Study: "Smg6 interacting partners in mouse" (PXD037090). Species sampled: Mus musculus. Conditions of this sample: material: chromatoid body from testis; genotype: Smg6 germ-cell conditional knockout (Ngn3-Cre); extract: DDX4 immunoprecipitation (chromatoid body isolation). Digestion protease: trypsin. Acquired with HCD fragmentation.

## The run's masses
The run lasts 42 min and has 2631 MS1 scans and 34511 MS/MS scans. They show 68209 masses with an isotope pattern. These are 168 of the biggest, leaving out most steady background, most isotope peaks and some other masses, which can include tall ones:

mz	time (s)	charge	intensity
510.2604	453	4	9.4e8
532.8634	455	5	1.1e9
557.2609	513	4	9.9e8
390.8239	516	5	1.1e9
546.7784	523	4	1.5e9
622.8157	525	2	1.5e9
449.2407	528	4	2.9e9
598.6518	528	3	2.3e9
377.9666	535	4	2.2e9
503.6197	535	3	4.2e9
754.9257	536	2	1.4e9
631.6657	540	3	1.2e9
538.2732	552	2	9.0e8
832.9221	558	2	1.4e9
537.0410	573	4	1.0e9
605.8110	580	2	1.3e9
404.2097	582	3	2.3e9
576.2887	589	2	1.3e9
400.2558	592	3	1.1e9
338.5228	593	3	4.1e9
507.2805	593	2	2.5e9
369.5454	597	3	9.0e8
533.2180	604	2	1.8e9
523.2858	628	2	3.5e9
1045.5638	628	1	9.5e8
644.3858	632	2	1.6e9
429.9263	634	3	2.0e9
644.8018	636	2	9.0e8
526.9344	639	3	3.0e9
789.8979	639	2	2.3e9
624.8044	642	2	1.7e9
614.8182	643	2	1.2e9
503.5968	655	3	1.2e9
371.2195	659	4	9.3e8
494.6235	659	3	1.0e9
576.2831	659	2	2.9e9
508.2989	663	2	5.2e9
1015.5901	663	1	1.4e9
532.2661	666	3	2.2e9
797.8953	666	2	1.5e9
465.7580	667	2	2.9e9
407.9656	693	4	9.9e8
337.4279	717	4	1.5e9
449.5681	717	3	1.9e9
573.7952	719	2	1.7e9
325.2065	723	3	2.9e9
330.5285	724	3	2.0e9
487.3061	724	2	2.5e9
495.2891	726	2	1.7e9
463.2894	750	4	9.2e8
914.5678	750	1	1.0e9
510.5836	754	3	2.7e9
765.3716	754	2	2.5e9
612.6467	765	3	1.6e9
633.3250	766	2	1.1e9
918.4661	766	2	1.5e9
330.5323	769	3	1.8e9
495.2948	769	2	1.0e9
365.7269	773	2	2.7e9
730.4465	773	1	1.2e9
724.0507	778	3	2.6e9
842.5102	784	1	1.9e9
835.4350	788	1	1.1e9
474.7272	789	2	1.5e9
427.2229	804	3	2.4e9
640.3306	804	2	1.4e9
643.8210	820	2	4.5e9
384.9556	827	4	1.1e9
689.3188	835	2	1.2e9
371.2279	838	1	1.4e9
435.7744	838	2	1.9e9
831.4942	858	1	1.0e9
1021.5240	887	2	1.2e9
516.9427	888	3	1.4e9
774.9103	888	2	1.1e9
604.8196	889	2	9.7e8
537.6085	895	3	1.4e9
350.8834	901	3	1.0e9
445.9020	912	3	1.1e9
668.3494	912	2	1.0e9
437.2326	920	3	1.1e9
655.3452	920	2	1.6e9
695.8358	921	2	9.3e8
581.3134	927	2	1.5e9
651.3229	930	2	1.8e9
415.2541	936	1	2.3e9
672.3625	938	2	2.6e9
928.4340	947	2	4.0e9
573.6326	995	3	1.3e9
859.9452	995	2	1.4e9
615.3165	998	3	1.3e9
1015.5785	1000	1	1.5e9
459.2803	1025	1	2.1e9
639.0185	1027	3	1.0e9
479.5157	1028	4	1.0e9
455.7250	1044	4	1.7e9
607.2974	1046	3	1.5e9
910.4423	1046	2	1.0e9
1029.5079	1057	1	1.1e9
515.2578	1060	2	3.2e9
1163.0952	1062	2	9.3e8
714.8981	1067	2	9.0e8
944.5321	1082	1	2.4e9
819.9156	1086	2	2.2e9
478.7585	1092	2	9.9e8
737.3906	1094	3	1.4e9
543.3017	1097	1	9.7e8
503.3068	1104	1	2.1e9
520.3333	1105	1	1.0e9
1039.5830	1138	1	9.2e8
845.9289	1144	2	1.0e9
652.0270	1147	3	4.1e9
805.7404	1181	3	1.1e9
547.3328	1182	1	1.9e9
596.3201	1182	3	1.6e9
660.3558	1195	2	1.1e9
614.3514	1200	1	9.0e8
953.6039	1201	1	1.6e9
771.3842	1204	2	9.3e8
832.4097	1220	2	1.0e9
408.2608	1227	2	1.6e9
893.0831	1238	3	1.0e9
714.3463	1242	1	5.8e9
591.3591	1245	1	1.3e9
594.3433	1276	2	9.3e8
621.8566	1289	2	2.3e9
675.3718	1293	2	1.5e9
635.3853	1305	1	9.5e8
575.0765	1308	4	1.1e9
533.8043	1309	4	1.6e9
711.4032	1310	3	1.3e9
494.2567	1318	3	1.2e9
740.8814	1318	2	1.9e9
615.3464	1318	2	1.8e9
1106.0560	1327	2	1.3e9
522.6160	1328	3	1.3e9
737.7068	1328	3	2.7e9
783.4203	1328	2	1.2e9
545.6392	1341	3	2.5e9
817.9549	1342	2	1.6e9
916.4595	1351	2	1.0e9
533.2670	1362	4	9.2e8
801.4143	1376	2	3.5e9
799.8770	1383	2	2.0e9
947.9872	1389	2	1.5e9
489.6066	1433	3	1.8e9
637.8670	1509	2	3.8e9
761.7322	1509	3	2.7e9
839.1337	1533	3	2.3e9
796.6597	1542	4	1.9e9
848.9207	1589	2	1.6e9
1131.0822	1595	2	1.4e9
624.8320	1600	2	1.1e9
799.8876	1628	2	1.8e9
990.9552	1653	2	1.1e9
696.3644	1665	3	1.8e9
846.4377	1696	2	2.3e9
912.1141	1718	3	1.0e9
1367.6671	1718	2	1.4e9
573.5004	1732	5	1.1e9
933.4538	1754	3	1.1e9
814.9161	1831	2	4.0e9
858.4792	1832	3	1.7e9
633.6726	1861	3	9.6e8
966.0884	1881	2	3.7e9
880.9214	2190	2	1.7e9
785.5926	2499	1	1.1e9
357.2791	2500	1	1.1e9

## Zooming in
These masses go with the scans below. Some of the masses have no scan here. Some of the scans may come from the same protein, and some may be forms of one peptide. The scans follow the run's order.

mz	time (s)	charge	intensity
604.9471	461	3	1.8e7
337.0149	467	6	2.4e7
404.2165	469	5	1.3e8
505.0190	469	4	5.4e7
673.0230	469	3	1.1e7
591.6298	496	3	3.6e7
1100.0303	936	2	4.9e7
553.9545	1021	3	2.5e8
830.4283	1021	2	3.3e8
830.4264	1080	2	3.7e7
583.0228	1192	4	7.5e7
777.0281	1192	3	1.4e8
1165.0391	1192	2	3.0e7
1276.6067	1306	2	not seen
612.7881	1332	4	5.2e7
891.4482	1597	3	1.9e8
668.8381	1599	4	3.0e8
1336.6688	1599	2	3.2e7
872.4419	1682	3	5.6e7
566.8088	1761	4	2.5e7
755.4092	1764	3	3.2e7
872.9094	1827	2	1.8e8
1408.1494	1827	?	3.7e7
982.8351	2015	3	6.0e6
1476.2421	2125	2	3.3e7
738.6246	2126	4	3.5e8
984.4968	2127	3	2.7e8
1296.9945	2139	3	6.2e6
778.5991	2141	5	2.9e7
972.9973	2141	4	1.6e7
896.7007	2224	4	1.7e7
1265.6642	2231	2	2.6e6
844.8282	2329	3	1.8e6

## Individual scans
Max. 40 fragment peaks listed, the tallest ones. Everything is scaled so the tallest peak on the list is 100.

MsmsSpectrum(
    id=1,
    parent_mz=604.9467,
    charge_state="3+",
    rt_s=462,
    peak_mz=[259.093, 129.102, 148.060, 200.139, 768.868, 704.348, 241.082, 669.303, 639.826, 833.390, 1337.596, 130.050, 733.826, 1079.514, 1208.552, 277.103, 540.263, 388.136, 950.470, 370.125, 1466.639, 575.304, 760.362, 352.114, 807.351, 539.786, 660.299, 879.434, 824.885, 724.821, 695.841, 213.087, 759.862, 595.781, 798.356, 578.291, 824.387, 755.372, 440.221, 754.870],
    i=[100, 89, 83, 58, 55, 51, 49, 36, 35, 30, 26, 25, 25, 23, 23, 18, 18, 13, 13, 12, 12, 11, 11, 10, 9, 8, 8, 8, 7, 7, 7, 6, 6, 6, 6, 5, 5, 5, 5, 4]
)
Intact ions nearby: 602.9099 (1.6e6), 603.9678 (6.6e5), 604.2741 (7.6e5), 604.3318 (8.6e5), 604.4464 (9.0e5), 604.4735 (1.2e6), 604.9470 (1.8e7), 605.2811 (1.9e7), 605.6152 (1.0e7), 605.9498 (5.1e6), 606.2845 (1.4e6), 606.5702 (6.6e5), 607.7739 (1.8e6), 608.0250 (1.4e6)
Sequence: AKPPKQQGAGDAEEEEE (0.90)
Ions assigned: y1 (148.06); y2 (277.10); y15^2 (807.35); b2 (200.14); b11^2 (539.79); b12^2 (575.30); b13^2 (639.83); b14^2 (704.35); b15^2 (768.87); b16^2 (833.39); y1-H2O (130.05); y2-H2O (259.09); y3-H2O (388.14); b14-NH3^2 (695.84); b15-H2O^2 (759.86); b15-NH3^2 (760.36); b16-H2O^2 (824.39); b16-NH3^2 (824.89)

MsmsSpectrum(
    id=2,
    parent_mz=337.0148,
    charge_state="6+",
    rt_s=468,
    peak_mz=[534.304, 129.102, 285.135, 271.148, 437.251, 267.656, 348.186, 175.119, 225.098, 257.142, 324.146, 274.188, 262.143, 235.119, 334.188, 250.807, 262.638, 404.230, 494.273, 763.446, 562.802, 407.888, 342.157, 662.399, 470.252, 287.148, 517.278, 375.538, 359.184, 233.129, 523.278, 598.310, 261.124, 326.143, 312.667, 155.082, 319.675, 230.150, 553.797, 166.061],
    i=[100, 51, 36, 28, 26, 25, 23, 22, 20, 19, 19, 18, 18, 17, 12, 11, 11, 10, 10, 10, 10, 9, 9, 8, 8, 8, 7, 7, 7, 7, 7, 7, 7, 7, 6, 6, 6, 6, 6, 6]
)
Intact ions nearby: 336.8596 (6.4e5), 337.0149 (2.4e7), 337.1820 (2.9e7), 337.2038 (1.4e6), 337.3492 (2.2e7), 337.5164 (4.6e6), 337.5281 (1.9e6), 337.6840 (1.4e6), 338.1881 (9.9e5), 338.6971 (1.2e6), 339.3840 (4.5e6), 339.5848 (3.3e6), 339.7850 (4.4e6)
Sequence: HFGKAPGTPHSHTKPYVR (0.99)
Ions assigned: y1 (175.12); y2 (274.19); y3 (437.25); y4 (534.30); y4^2 (267.66); y5 (662.40); y6 (763.45); y8^2 (494.27); y9^2 (562.80); y9^3 (375.54); y10^3 (407.89); b2 (285.14); b3 (342.16); b4 (470.25); b5^2 (271.15); b6^2 (319.68); b7^2 (348.19); y4-NH3 (517.28); y9-H2O^2 (553.80); b3-H2O (324.15); b5-H2O (523.28); b5-H2O^2 (262.14); b5-NH3^2 (262.64); a2 (257.14); internal PG (155.08); internal HS (225.10); internal TK (230.15); internal PY-CO (233.13); internal PH (235.12); internal PY (261.12); internal FGKA (404.23)

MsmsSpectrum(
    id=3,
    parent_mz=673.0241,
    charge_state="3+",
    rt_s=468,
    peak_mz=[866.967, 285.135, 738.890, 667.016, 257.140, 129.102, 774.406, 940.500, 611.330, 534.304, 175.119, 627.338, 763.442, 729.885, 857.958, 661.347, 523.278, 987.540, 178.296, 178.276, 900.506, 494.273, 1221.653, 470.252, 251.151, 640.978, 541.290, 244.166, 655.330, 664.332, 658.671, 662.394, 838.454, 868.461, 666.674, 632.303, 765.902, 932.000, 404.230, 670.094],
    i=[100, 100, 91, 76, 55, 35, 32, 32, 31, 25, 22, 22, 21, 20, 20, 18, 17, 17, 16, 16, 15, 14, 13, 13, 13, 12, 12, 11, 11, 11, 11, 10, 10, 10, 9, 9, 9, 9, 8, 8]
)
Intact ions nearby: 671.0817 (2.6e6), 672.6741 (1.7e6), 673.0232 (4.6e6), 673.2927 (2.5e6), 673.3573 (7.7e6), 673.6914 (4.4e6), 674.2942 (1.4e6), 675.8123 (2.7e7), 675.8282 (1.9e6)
The same neutral mass as scan 2, in a different charge state and at about the same time. The peaks in common include that scan's b2, b4, y1, y4, y5, y6 and y8^2.
Sequence: HFGKAPGTPHSHTKPYVR (0.99)
Ions assigned: y1 (175.12); y4 (534.30); y5 (662.39); y6 (763.44); y7 (900.51); y8 (987.54); y8^2 (494.27); y10 (1221.65); y10^2 (611.33); y13^2 (738.89); y14^2 (774.41); y15^2 (838.45); y16^2 (866.97); y17^2 (940.50); y17^3 (627.34); b2 (285.14); b4 (470.25); b5 (541.29); y13-H2O^2 (729.89); y14-NH3^2 (765.90); y16-H2O^2 (857.96); b5-H2O (523.28); a2 (257.14); precursor-H2O^3 (667.02); internal FGKA (404.23)

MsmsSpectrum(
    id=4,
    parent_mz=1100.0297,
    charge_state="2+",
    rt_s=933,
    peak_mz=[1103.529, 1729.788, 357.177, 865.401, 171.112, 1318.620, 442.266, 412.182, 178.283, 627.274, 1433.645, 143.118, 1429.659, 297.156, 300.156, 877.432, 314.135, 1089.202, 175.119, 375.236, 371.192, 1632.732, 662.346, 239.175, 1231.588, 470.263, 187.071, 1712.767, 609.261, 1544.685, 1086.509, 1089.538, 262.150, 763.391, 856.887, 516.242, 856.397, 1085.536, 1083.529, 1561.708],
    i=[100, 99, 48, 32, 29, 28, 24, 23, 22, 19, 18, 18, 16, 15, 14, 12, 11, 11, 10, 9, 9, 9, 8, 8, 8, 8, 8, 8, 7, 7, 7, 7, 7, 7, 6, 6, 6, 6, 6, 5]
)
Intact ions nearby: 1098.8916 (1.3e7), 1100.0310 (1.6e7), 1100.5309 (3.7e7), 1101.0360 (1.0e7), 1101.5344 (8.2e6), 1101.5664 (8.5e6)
Sequence: AVEGIPAQDSQPENTSAELSR (0.99)
Ions assigned: y1 (175.12); y2 (262.15); y3 (375.24); y6 (662.35); y7 (763.39); y8 (877.43); y10 (1103.53); y11 (1231.59); y12 (1318.62); y13 (1433.65); y14 (1561.71); y15 (1632.73); y16 (1729.79); y16^2 (865.40); b2 (171.11); b3 (300.16); b4 (357.18); b5 (470.26); y10-NH3 (1086.51); y14-NH3 (1544.69); y16-NH3 (1712.77); y16-H2O^2 (856.40); y16-NH3^2 (856.89); a2 (143.12); a5 (442.27); internal EG (187.07); internal PAQ (297.16); internal PAQD (412.18); internal PAQDSQ (627.27)

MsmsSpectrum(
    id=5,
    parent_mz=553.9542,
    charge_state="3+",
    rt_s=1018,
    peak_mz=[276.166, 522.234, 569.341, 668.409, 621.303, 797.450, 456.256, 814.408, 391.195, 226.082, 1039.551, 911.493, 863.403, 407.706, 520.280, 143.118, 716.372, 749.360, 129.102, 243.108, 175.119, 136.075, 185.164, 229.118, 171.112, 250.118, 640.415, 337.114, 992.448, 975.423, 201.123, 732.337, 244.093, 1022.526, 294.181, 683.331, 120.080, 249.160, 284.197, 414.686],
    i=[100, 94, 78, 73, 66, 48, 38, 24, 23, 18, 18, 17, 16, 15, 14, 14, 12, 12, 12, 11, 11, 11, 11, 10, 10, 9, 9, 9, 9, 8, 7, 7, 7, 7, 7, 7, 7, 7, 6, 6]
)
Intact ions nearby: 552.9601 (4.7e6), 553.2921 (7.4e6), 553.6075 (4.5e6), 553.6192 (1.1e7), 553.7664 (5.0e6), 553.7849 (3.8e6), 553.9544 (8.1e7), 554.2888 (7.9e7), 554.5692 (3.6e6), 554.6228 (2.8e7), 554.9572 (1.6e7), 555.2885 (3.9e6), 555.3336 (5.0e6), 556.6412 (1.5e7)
Sequence: IRADIVENQVMDTR (0.99)
Ions assigned: y1 (175.12); y2 (276.17); y3 (391.20); y4 (522.23); y5 (621.30); y6 (749.36); y7 (863.40); y8 (992.45); b4 (456.26); b5 (569.34); b6 (668.41); b7 (797.45); b8 (911.49); b9 (1039.55); b9^2 (520.28); y6-NH3 (732.34); y8-NH3 (975.42); b9-NH3 (1022.53); a6 (640.42); internal DI-CO (201.12); internal EN-H2O (226.08); internal DI (229.12); internal NQ (243.11); internal EN (244.09)

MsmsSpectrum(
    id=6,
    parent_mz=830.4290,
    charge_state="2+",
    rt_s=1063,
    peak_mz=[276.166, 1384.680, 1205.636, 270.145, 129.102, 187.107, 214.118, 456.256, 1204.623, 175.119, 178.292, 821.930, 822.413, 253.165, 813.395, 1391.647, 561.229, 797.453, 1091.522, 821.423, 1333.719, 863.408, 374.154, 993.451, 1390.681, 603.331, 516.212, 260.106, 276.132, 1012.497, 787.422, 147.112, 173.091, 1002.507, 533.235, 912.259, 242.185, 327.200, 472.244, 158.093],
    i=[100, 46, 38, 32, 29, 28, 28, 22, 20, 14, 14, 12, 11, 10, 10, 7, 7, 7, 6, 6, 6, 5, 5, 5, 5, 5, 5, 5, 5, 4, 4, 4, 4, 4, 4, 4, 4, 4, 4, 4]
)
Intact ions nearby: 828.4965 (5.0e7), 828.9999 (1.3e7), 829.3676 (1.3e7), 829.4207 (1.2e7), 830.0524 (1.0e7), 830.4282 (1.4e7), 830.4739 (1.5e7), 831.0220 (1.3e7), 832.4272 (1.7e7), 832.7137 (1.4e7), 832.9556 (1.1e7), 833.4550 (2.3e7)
The same neutral mass as scan 5, in a different charge state. The peaks in common include scan 5's b4, b7, y1, y2 and y7.
Sequence: IRADIVENQVMDTR (0.90)
Ions assigned: y1 (175.12); y2 (276.17); y7 (863.41); y9 (1091.52); y10 (1204.62); y12 (1390.68); b4 (456.26); b7 (797.45); b12 (1384.68); y1-NH3 (158.09); b2-NH3 (253.17); precursor-H2O^2 (821.42); precursor-NH3^2 (821.93)

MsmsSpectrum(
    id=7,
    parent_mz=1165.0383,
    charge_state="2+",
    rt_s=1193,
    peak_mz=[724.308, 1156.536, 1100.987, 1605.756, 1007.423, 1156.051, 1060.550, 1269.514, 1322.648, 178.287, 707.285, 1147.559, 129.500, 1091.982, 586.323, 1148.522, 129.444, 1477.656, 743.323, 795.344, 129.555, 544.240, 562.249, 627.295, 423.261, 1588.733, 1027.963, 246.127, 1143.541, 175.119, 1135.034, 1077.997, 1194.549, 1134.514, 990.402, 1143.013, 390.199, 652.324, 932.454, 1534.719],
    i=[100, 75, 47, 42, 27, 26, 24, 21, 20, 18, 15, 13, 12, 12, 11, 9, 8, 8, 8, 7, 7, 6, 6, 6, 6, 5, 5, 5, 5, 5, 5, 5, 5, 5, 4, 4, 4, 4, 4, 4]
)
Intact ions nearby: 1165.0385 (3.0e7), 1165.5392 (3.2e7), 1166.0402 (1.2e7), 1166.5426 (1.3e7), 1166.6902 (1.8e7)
Sequence: RYTMGDAPDFDRSQWLNEK (0.90)
Ions assigned: y3 (390.20); y8 (1060.55); y10 (1322.65); y12 (1534.72); y13 (1605.76); b6 (724.31); b7 (795.34); b9 (1007.42); b11 (1269.51); b18^2 (1091.98); y13-NH3 (1588.73); b6-NH3 (707.29); b9-NH3 (990.40)

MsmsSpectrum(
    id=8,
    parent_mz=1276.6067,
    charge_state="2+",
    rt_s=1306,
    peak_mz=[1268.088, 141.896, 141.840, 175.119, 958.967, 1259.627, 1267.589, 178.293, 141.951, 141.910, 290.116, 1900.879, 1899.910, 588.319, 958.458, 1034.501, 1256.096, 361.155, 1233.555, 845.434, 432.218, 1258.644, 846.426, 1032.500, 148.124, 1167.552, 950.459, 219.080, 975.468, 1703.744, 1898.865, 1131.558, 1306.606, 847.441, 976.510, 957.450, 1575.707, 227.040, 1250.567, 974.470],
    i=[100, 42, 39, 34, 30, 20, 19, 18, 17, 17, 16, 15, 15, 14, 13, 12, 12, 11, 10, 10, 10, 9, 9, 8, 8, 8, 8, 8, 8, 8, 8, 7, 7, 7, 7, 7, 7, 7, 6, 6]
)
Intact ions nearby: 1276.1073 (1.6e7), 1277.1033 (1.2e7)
Sequence: SMAAQFPVQNNLFEEQERQER picked at isotope +1 (0.70); alternatively SMAAQFPVQN[Deamidated]NLFEEQERQER (0.15); alternatively SMAAQFPVQNN[Deamidated]LFEEQERQER (0.10)
Either deamidation, or the instrument picked a heavier isotope.
Ions assigned (top candidate): y1 (175.12); y3 (432.22); y4 (588.32); y6 (845.43); y7 (974.47); y9 (1250.57); y15^2 (958.46); y18^2 (1131.56); b2 (219.08); b3 (290.12); b4 (361.16); y7-NH3 (957.45); y9-NH3 (1233.56); y15-NH3 (1898.87); precursor-NH3^2 (1267.59); y15^2 isotope (958.97); y7 isotope (975.47); precursor-NH3^2 isotope (1268.09)

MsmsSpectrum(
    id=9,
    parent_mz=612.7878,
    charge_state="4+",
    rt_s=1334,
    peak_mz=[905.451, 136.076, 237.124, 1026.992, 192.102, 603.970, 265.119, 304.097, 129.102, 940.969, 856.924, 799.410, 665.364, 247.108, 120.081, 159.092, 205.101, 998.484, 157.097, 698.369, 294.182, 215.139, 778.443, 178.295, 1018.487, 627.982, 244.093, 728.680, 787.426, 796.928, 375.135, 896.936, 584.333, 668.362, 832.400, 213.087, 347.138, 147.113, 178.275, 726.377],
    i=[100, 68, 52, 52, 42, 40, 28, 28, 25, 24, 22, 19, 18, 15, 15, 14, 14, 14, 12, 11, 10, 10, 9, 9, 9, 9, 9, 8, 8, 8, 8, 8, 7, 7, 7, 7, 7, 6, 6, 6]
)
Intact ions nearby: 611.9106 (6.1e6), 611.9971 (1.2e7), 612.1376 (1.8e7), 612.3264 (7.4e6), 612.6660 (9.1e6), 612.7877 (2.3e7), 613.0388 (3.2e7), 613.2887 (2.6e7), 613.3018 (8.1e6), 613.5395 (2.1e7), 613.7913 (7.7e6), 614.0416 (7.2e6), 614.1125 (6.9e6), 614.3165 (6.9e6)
Sequence: YTMGDAPDFDRSQWLNEKFK (0.99)
Ions assigned: y1 (147.11); y2 (294.18); y5 (665.36); y6 (778.44); y10^2 (668.36); y12^2 (799.41); y13^2 (856.92); y14^2 (905.45); y14^3 (603.97); y15^2 (940.97); y16^2 (998.48); y17^2 (1026.99); y18^3 (728.68); b2 (265.12); y1-H2O (129.10); y14-NH3^2 (896.94); y17-NH3^2 (1018.49); b2-H2O (247.11); a2 (237.12); internal PD (213.09); internal NE (244.09); internal MGD (304.10); internal MGDA (375.14); immonium F (120.08); immonium Y (136.08); immonium W (159.09)

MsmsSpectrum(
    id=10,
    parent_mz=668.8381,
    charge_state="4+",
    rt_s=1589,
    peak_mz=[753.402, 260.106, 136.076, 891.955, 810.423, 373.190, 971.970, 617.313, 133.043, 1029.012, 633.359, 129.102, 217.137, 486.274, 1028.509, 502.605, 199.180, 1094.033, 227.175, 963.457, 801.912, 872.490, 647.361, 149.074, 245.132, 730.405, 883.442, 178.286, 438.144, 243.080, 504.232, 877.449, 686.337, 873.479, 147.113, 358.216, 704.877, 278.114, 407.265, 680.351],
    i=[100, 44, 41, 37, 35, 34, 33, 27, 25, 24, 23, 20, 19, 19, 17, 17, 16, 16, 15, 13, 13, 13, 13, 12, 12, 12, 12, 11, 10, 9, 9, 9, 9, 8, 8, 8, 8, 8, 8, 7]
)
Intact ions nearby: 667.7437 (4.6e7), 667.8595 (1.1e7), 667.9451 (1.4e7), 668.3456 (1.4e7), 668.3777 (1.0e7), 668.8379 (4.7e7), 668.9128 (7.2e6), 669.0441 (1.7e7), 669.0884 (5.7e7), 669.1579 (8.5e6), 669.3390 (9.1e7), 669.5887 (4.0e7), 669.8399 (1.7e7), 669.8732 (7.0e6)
Sequence: MQLIMLC[Carbamidomethyl]YNPDFEKQKPEFLK (0.99)
Ions assigned: y1 (147.11); y3 (407.27); y5 (633.36); y10^2 (647.36); y11^2 (704.88); y12^2 (753.40); y12^3 (502.61); y13^2 (810.42); y14^2 (891.96); y15^2 (971.97); y16^2 (1028.51); y17^2 (1094.03); b2 (260.11); b3 (373.19); b4 (486.27); b5 (617.31); b6 (730.41); y1-H2O (129.10); y7-NH3 (872.49); y13-NH3^2 (801.91); y14-NH3^2 (883.44); y15-NH3^2 (963.46); b2-NH3 (243.08); internal LI-CO (199.18); internal IM-CO (217.14); internal LI (227.18); internal IM (245.13); internal YN (278.11); internal LIM (358.22); internal C[Carbamidomethyl]YN (438.14); immonium C(cam) (133.04); immonium Y (136.08); y16^2 isotope (1029.01)

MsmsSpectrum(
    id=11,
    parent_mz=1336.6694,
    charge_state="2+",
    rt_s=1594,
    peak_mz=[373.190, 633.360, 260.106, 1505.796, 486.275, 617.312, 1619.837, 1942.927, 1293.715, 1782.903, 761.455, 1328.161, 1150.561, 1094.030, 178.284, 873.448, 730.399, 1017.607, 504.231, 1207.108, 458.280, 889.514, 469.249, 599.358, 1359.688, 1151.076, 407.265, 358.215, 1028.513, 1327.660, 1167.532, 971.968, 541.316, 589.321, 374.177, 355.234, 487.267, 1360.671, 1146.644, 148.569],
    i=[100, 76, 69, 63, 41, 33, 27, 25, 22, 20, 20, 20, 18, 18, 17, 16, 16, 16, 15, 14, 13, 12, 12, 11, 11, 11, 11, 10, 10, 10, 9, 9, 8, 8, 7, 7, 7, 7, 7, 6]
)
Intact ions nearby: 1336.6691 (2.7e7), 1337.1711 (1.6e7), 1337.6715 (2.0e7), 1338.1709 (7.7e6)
Same neutral mass as scan 10, at another charge and at about the same time. The peaks in common include that scan's b4, b5, b6, y3, y5, y15^2, y16^2 and y17^2.
Sequence: MQLIMLC[Carbamidomethyl]YNPDFEKQKPEFLK (0.99)
Ions assigned: y3 (407.27); y5 (633.36); y6 (761.46); y7 (889.51); y8 (1017.61); y9 (1146.64); y10 (1293.72); y12 (1505.80); y13 (1619.84); y14 (1782.90); y15 (1942.93); y15^2 (971.97); y16^2 (1028.51); y17^2 (1094.03); y19^2 (1207.11); b2 (260.11); b3 (373.19); b4 (486.28); b5 (617.31); b6 (730.40); b9 (1167.53); b4-NH3 (469.25); a4 (458.28); a5 (589.32); precursor-H2O^2 (1327.66); precursor-NH3^2 (1328.16); internal QLI (355.23); internal LIM (358.22)

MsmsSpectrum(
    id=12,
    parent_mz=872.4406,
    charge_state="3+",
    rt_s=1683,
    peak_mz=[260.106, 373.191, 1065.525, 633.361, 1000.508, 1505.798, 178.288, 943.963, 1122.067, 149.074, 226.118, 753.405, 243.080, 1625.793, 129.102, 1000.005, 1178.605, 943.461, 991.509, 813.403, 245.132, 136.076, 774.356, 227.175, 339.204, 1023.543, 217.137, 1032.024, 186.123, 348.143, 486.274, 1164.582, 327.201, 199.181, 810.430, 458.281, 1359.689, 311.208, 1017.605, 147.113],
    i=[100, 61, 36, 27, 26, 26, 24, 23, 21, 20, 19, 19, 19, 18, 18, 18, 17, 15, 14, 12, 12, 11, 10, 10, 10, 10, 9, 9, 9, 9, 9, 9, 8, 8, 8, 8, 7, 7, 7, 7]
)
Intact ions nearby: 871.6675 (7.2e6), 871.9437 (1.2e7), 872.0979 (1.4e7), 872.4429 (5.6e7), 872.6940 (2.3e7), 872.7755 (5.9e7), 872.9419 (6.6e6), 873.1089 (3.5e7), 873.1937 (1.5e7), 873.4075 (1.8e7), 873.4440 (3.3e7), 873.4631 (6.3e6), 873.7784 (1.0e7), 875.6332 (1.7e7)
Compared with scan 10, this peptide measures about 57.02 Da lighter. The peaks in common include scan 10's b2, b3, b4, y1, y5, y12^2 and y13^2. Shifted by that mass, divided by the ion's charge: scan 10's y15^2 to 943.46, y16^2 to 1000.01, y17^2 to 1065.53.
Sequence: MQLIMLCYNPDFEKQKPEFLK (0.99)
Ions assigned: y1 (147.11); y5 (633.36); y8 (1017.61); y12 (1505.80); y12^2 (753.41); y13^2 (810.43); y15^2 (943.46); y16^2 (1000.01); y17^2 (1065.53); y18^2 (1122.07); y19^2 (1178.61); b2 (260.11); b3 (373.19); b4 (486.27); y1-H2O (129.10); b2-NH3 (243.08); a4 (458.28); internal LI-CO (199.18); internal IM-CO (217.14); internal LI (227.18); internal IM (245.13); internal MLC (348.14); immonium Y (136.08); y15^2 isotope (943.96); y16^2 isotope (1000.51)

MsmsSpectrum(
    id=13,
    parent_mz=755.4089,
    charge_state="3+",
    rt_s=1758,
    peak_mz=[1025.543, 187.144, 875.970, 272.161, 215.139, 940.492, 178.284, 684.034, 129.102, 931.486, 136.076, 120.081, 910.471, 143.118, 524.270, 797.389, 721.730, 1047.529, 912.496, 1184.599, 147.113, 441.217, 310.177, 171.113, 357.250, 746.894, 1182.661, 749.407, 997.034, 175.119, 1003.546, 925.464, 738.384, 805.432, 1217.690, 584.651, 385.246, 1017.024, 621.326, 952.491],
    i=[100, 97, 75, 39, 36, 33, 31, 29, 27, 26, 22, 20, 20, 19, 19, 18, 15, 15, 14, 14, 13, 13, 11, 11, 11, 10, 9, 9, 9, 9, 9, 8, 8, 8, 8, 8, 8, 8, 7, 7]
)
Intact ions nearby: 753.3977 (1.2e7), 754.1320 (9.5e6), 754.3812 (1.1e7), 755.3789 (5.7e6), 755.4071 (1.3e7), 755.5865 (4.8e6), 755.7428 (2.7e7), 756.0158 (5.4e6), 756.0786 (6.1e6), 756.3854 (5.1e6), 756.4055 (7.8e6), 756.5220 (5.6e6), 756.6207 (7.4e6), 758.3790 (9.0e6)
Sequence: TLGIEPEKLVHHILQDMYK (0.99)
Ions assigned: y1 (147.11); y2 (310.18); y3 (441.22); y6 (797.39); y7 (910.47); y8 (1047.53); y8^2 (524.27); y9 (1184.60); y14^2 (875.97); y15^2 (940.49); y16^2 (997.03); y17^2 (1025.54); y17^3 (684.03); y18^3 (721.73); b2 (215.14); b3 (272.16); b4 (385.25); b11 (1217.69); y1-H2O (129.10); y15-H2O^2 (931.49); y17-NH3^2 (1017.02); a2 (187.14); a4 (357.25); precursor-H2O^3 (749.41); internal LG-CO (143.12); internal LG (171.11); immonium Y (136.08)

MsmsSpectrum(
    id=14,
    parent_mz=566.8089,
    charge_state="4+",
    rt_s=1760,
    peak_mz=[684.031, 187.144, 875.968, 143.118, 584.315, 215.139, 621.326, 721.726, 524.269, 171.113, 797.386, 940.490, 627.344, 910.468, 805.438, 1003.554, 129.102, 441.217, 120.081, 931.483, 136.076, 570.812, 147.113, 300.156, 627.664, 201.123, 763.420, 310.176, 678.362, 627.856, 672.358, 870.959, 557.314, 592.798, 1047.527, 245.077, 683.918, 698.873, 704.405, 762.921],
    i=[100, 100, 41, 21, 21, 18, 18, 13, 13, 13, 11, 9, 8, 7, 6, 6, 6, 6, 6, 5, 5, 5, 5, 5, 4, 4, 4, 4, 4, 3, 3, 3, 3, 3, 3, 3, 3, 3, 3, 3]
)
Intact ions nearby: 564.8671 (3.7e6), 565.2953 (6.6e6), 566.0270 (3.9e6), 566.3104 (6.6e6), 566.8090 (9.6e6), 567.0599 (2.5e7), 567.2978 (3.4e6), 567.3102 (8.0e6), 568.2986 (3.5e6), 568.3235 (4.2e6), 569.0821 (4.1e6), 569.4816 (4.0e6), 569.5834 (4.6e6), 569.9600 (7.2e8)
Same neutral mass as scan 13, at another charge and at about the same time. The peaks in common include scan 13's y6, y7, y8, y8^2, y14^2, y15^2, y17^3 and y18^3.
Sequence: TLGIEPEKLVHHILQDMYK (0.99)
Ions assigned: y1 (147.11); y2 (310.18); y3 (441.22); y6 (797.39); y7 (910.47); y8 (1047.53); y8^2 (524.27); y9^2 (592.80); y11^2 (698.87); y12^2 (762.92); y14^2 (875.97); y14^3 (584.32); y15^2 (940.49); y17^3 (684.03); y18^3 (721.73); b2 (215.14); y1-H2O (129.10); y15-H2O^2 (931.48); a2 (187.14); internal LG-CO (143.12); internal LG (171.11); internal GIE (300.16); internal PEKLVH (704.41); immonium Y (136.08); y12^2 isotope (763.42)

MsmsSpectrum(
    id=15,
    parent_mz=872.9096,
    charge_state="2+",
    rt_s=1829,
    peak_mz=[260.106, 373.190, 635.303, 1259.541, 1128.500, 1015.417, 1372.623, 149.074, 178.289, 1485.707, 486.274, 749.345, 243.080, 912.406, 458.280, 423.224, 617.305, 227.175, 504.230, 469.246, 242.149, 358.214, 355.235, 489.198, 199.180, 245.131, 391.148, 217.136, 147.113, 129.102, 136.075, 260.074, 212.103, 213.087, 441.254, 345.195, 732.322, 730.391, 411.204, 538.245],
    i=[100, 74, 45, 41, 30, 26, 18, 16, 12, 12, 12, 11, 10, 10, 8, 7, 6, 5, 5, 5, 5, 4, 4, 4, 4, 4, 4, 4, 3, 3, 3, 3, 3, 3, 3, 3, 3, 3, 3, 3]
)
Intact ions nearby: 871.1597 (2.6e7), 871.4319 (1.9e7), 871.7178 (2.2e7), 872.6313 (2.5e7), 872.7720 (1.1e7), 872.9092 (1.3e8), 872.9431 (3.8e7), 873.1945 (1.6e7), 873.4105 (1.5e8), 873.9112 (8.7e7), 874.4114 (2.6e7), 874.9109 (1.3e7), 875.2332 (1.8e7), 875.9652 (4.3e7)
Against scan 12, this peptide measures about 870.50 Da lighter. Recurring here: scan 12's b2, b3, b4 and y1. Shifted by that mass: scan 12's y12 to 635.30 (y5 here).
Sequence: MQLIMLCYNPDFEK (0.99)
Ions assigned: y1 (147.11); y3 (423.22); y4 (538.25); y5 (635.30); y6 (749.35); y7 (912.41); y8 (1015.42); y9 (1128.50); y10 (1259.54); y11 (1372.62); y12 (1485.71); b2 (260.11); b3 (373.19); b4 (486.27); b5 (617.31); b6 (730.39); y1-H2O (129.10); y6-NH3 (732.32); b2-NH3 (243.08); b4-NH3 (469.25); a3 (345.20); a4 (458.28); internal LI-CO (199.18); internal NP (212.10); internal PD (213.09); internal IM-CO (217.14); internal LI (227.18); internal QL (242.15); internal IM (245.13); internal QLI (355.24); internal LIM (358.21); internal PDFE (489.20); immonium Y (136.08)

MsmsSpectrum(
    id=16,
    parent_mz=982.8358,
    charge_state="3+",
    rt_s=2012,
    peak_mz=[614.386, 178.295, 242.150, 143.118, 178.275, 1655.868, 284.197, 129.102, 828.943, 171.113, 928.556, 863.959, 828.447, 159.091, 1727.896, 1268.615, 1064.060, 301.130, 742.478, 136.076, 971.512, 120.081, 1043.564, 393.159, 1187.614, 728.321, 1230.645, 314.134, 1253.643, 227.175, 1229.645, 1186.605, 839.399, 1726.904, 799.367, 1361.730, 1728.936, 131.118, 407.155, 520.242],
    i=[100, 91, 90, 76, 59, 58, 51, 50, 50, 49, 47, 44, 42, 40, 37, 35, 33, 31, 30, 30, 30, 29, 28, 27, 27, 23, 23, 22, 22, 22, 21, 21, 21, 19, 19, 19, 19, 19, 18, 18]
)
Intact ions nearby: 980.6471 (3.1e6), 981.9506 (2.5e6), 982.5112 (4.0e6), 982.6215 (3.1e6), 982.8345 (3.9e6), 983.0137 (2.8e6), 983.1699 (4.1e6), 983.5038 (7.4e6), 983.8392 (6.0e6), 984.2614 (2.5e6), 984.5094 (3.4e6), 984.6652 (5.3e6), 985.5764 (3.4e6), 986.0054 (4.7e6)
Sequence: GILQYDMWNVAPTDLWDWKPLKEK (0.90)
Ions assigned: y5 (614.39); y6 (742.48); y7 (928.56); y9 (1229.65); y13 (1655.87); y13^2 (828.45); y14 (1726.90); y14^2 (863.96); y19^2 (1186.61); b2 (171.11); b3 (284.20); y1-H2O (129.10); a2 (143.12); internal IL (227.18); internal LQ (242.15); internal WN (301.13); internal PTD (314.13); internal QYD (407.16); internal LQYD (520.24); internal PTDLWD (728.32); immonium Y (136.08); immonium W (159.09); y13^2 isotope (828.94); y9 isotope (1230.65); y14 isotope (1727.90)

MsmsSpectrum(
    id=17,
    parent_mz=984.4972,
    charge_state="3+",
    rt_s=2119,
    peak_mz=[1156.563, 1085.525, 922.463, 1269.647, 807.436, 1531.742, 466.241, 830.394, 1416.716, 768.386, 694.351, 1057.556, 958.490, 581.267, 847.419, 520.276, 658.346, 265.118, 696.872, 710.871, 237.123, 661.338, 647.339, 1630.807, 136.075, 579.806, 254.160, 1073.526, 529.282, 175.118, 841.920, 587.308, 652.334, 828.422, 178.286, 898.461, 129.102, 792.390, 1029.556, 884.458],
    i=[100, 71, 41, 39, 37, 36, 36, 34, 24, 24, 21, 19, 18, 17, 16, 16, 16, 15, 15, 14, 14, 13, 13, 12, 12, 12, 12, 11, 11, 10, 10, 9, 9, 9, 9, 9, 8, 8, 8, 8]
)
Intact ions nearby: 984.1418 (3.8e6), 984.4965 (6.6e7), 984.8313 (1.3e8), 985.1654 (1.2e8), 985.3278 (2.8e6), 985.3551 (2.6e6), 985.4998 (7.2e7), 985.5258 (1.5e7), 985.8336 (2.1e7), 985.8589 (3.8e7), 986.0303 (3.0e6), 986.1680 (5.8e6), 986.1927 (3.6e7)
Sequence: RPWFAGDKVTYVDFLAYDILDQYR (0.99)
Ions assigned: y1 (175.12); y3 (466.24); y4 (581.27); y5 (694.35); y6 (807.44); y7 (922.46); y8 (1085.53); y9 (1156.56); y10 (1269.65); y11 (1416.72); y12 (1531.74); y13 (1630.81); b2 (254.16); b4 (587.31); b5 (658.35); b7 (830.39); b8 (958.49); b9 (1057.56); b9^2 (529.28); b10^2 (579.81); b11^2 (661.34); b12^2 (710.87); b13^2 (768.39); b14^2 (841.92); b15^2 (898.46); b9-H2O^2 (520.28); b11-H2O^2 (652.33); a9 (1029.56); internal TY-CO (237.12); internal TY (265.12); immonium Y (136.08)

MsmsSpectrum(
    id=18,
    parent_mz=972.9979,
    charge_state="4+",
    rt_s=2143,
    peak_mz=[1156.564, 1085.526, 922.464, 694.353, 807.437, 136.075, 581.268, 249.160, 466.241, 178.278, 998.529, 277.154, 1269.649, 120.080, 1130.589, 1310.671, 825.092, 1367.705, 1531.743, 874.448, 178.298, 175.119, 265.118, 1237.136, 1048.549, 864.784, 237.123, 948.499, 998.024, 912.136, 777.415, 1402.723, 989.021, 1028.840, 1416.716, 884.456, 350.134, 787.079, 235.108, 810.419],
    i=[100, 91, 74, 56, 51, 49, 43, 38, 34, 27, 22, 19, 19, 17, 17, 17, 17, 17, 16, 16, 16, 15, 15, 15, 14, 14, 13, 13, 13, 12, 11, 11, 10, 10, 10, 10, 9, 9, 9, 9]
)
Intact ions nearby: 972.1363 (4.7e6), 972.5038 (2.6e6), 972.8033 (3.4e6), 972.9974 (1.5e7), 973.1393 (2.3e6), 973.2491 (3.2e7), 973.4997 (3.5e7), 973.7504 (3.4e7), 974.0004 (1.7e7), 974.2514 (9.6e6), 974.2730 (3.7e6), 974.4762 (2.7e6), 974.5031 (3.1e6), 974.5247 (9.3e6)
Relative to scan 17, the neutral mass is about 937.49 Da heavier. Recurring here: that scan's y5, y6, y7, y8, y9, y10, y11 and y12. Moved by the same mass, divided by the ion's charge: scan 17's b9^2 to 998.02 (b17^2 here), b10^2 to 1048.55 (b18^2 here), b13^2 to 1237.14 (b21^2 here), b14^2 to 1310.67 (b22^2 here).
Sequence: LYSEFLGKRPWFAGDKVTYVDFLAYDILDQYR (0.99)
Ions assigned: y1 (175.12); y3 (466.24); y4 (581.27); y5 (694.35); y6 (807.44); y7 (922.46); y8 (1085.53); y9 (1156.56); y10 (1269.65); y11 (1416.72); y12 (1531.74); b2 (277.15); b15^2 (884.46); b16^2 (948.50); b17^2 (998.02); b18^2 (1048.55); b21^2 (1237.14); b21^3 (825.09); b22^2 (1310.67); b24^2 (1402.72); b17-H2O^2 (989.02); a2 (249.16); internal AY (235.11); internal TY-CO (237.12); internal TY (265.12); internal AYD (350.13); immonium F (120.08); immonium Y (136.08); b17^2 isotope (998.53)

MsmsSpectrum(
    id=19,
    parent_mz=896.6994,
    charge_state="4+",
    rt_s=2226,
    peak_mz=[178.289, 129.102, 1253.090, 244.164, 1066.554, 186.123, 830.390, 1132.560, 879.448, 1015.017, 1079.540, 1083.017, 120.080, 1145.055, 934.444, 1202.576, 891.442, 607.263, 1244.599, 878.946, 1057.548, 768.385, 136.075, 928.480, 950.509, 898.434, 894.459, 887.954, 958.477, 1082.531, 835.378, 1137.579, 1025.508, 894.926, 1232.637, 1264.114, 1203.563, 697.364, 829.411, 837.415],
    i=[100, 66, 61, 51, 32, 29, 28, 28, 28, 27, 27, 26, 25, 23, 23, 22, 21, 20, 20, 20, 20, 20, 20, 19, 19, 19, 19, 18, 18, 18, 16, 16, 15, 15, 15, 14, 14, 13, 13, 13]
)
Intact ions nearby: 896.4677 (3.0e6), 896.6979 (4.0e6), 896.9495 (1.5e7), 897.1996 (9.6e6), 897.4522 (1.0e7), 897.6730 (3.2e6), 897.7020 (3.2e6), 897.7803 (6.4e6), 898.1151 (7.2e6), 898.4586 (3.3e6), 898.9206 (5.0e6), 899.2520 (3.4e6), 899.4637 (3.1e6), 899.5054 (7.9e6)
Against scan 17, this peptide measures about 632.30 Da heavier. Recurring here: that scan's b7, b8, b9 and b13^2.
Sequence: RPWFAGDKVTYVDFLAYDILDQYRMFEPK (0.90)
Ions assigned: y2 (244.16); y14^2 (894.93); y17^2 (1082.53); y20^2 (1264.11); b7 (830.39); b8 (958.48); b9 (1057.55); b13^2 (768.39); b21^3 (829.41); y1-H2O (129.10); b6-H2O (697.36); immonium F (120.08); immonium Y (136.08)

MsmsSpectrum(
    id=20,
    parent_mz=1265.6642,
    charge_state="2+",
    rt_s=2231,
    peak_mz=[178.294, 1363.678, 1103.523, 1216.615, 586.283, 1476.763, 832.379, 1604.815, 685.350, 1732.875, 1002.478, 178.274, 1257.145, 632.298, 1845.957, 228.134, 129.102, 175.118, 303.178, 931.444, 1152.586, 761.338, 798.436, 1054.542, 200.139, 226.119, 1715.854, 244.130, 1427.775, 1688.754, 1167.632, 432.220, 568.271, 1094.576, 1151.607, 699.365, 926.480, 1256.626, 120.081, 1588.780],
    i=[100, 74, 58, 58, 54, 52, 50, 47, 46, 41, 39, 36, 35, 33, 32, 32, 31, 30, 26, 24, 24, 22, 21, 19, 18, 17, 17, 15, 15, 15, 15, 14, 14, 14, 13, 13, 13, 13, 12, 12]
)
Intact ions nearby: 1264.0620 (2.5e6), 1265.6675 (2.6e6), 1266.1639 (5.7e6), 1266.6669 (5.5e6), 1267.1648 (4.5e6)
Sequence: NLDKDVLQQLFLTAVAEAEEQR (0.99)
Ions assigned: y1 (175.12); y2 (303.18); y3 (432.22); y5 (632.30); y6 (761.34); y7 (832.38); y8 (931.44); y9 (1002.48); y10 (1103.52); y11 (1216.62); y12 (1363.68); y13 (1476.76); y14 (1604.82); y15 (1732.88); y16 (1845.96); y19^2 (1094.58); b2 (228.13); b5 (586.28); b6 (685.35); b7 (798.44); b8 (926.48); b9 (1054.54); b10 (1167.63); b12 (1427.78); y15-NH3 (1715.85); b5-H2O (568.27); a2 (200.14); precursor-NH3^2 (1257.15); internal DK (244.13); immonium F (120.08)

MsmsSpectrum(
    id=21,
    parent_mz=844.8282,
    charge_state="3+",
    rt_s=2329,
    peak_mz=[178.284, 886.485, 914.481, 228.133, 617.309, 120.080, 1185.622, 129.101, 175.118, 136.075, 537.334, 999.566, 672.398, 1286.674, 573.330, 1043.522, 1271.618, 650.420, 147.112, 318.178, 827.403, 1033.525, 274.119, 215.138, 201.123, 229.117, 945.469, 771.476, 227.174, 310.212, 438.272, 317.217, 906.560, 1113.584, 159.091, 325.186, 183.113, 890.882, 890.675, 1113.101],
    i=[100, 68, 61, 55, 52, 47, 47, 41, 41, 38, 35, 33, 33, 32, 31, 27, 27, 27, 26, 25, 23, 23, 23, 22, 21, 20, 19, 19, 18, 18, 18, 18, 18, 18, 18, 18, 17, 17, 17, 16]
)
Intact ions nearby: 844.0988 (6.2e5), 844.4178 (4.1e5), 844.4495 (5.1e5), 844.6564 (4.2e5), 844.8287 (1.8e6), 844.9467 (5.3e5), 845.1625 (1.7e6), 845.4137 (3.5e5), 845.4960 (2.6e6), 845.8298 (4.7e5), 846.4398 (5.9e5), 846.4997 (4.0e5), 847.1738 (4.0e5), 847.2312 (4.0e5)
Sequence: LNPLVLLLDAALTGELDVVQQAVK (0.99)
Ions assigned: y1 (147.11); y3 (317.22); y5 (573.33); y6 (672.40); y7 (771.48); y8 (886.49); y9 (999.57); y11 (1185.62); y12 (1286.67); b2 (228.13); b3 (325.19); b4 (438.27); b5 (537.33); b6 (650.42); y1-H2O (129.10); internal PLV (310.21)

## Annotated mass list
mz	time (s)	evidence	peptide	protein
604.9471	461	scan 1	AKPPKQQGAGDAEEEEE	Trafd1
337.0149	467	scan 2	HFGKAPGTPHSHTKPYVR	Rpl18
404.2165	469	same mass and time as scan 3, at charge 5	HFGKAPGTPHSHTKPYVR	Rpl18
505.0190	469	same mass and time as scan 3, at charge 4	HFGKAPGTPHSHTKPYVR	Rpl18
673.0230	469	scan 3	HFGKAPGTPHSHTKPYVR	Rpl18
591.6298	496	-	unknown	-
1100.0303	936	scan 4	AVEGIPAQDSQPENTSAELSR	Trafd1
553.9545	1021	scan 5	IRADIVENQVMDTR	Gstm1
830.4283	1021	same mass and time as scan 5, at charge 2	IRADIVENQVMDTR	Gstm1
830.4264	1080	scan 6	IRADIVENQVMDTR	Gstm1
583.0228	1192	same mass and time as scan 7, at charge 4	RYTMGDAPDFDRSQWLNEK	Gstm1
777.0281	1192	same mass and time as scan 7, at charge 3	RYTMGDAPDFDRSQWLNEK	Gstm1
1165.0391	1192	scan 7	RYTMGDAPDFDRSQWLNEK	Gstm1
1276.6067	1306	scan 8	SMAAQFPVQNNLFEEQERQER picked at isotope +1 (uncertain)	Trafd1
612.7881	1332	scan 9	YTMGDAPDFDRSQWLNEKFK	Gstm1
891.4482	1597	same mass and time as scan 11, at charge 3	MQLIMLC[Carbamidomethyl]YNPDFEKQKPEFLK	Gstm1
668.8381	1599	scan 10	MQLIMLC[Carbamidomethyl]YNPDFEKQKPEFLK	Gstm1
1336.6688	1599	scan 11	MQLIMLC[Carbamidomethyl]YNPDFEKQKPEFLK	Gstm1
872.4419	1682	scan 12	MQLIMLCYNPDFEKQKPEFLK	Gstm1
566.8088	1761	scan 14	TLGIEPEKLVHHILQDMYK	Thumpd1
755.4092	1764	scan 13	TLGIEPEKLVHHILQDMYK	Thumpd1
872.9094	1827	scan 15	MQLIMLCYNPDFEK	Gstm1
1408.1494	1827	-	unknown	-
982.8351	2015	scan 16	GILQYDMWNVAPTDLWDWKPLKEK	Rrm1
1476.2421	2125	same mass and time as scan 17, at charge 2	RPWFAGDKVTYVDFLAYDILDQYR	Gstm1 (or a close relative)
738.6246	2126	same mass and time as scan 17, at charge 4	RPWFAGDKVTYVDFLAYDILDQYR	Gstm1 (or a close relative)
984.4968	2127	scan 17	RPWFAGDKVTYVDFLAYDILDQYR	Gstm1 (or a close relative)
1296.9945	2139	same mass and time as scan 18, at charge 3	LYSEFLGKRPWFAGDKVTYVDFLAYDILDQYR	Gstm1 (or a close relative)
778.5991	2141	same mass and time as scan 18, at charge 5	LYSEFLGKRPWFAGDKVTYVDFLAYDILDQYR	Gstm1 (or a close relative)
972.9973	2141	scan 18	LYSEFLGKRPWFAGDKVTYVDFLAYDILDQYR	Gstm1 (or a close relative)
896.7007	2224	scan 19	RPWFAGDKVTYVDFLAYDILDQYRMFEPK	Gstm1 (or a close relative)
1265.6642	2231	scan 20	NLDKDVLQQLFLTAVAEAEEQR	Zng1
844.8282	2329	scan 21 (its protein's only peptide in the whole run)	LNPLVLLLDAALTGELDVVQQAVK	Ppp1r13l (rests on one peptide)

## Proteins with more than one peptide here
- Scans 1, 4 and 8: 3 peptides of TRAF-type zinc finger domain-containing protein 1 (Trafd1, Q3UDK1). These scans cover residues 203-223, 400-420 and 564-580 of its 580 residues.
- Scans 5, 6, 7, 9, 10, 11, 12, 15, 17, 18 and 19: 8 peptides of Glutathione S-transferase Mu 1 (Gstm1, P10649). These scans cover residues 32-52, 95-129 and 137-173 of its 218 residues. 3 of the peptides could also come from a close relative.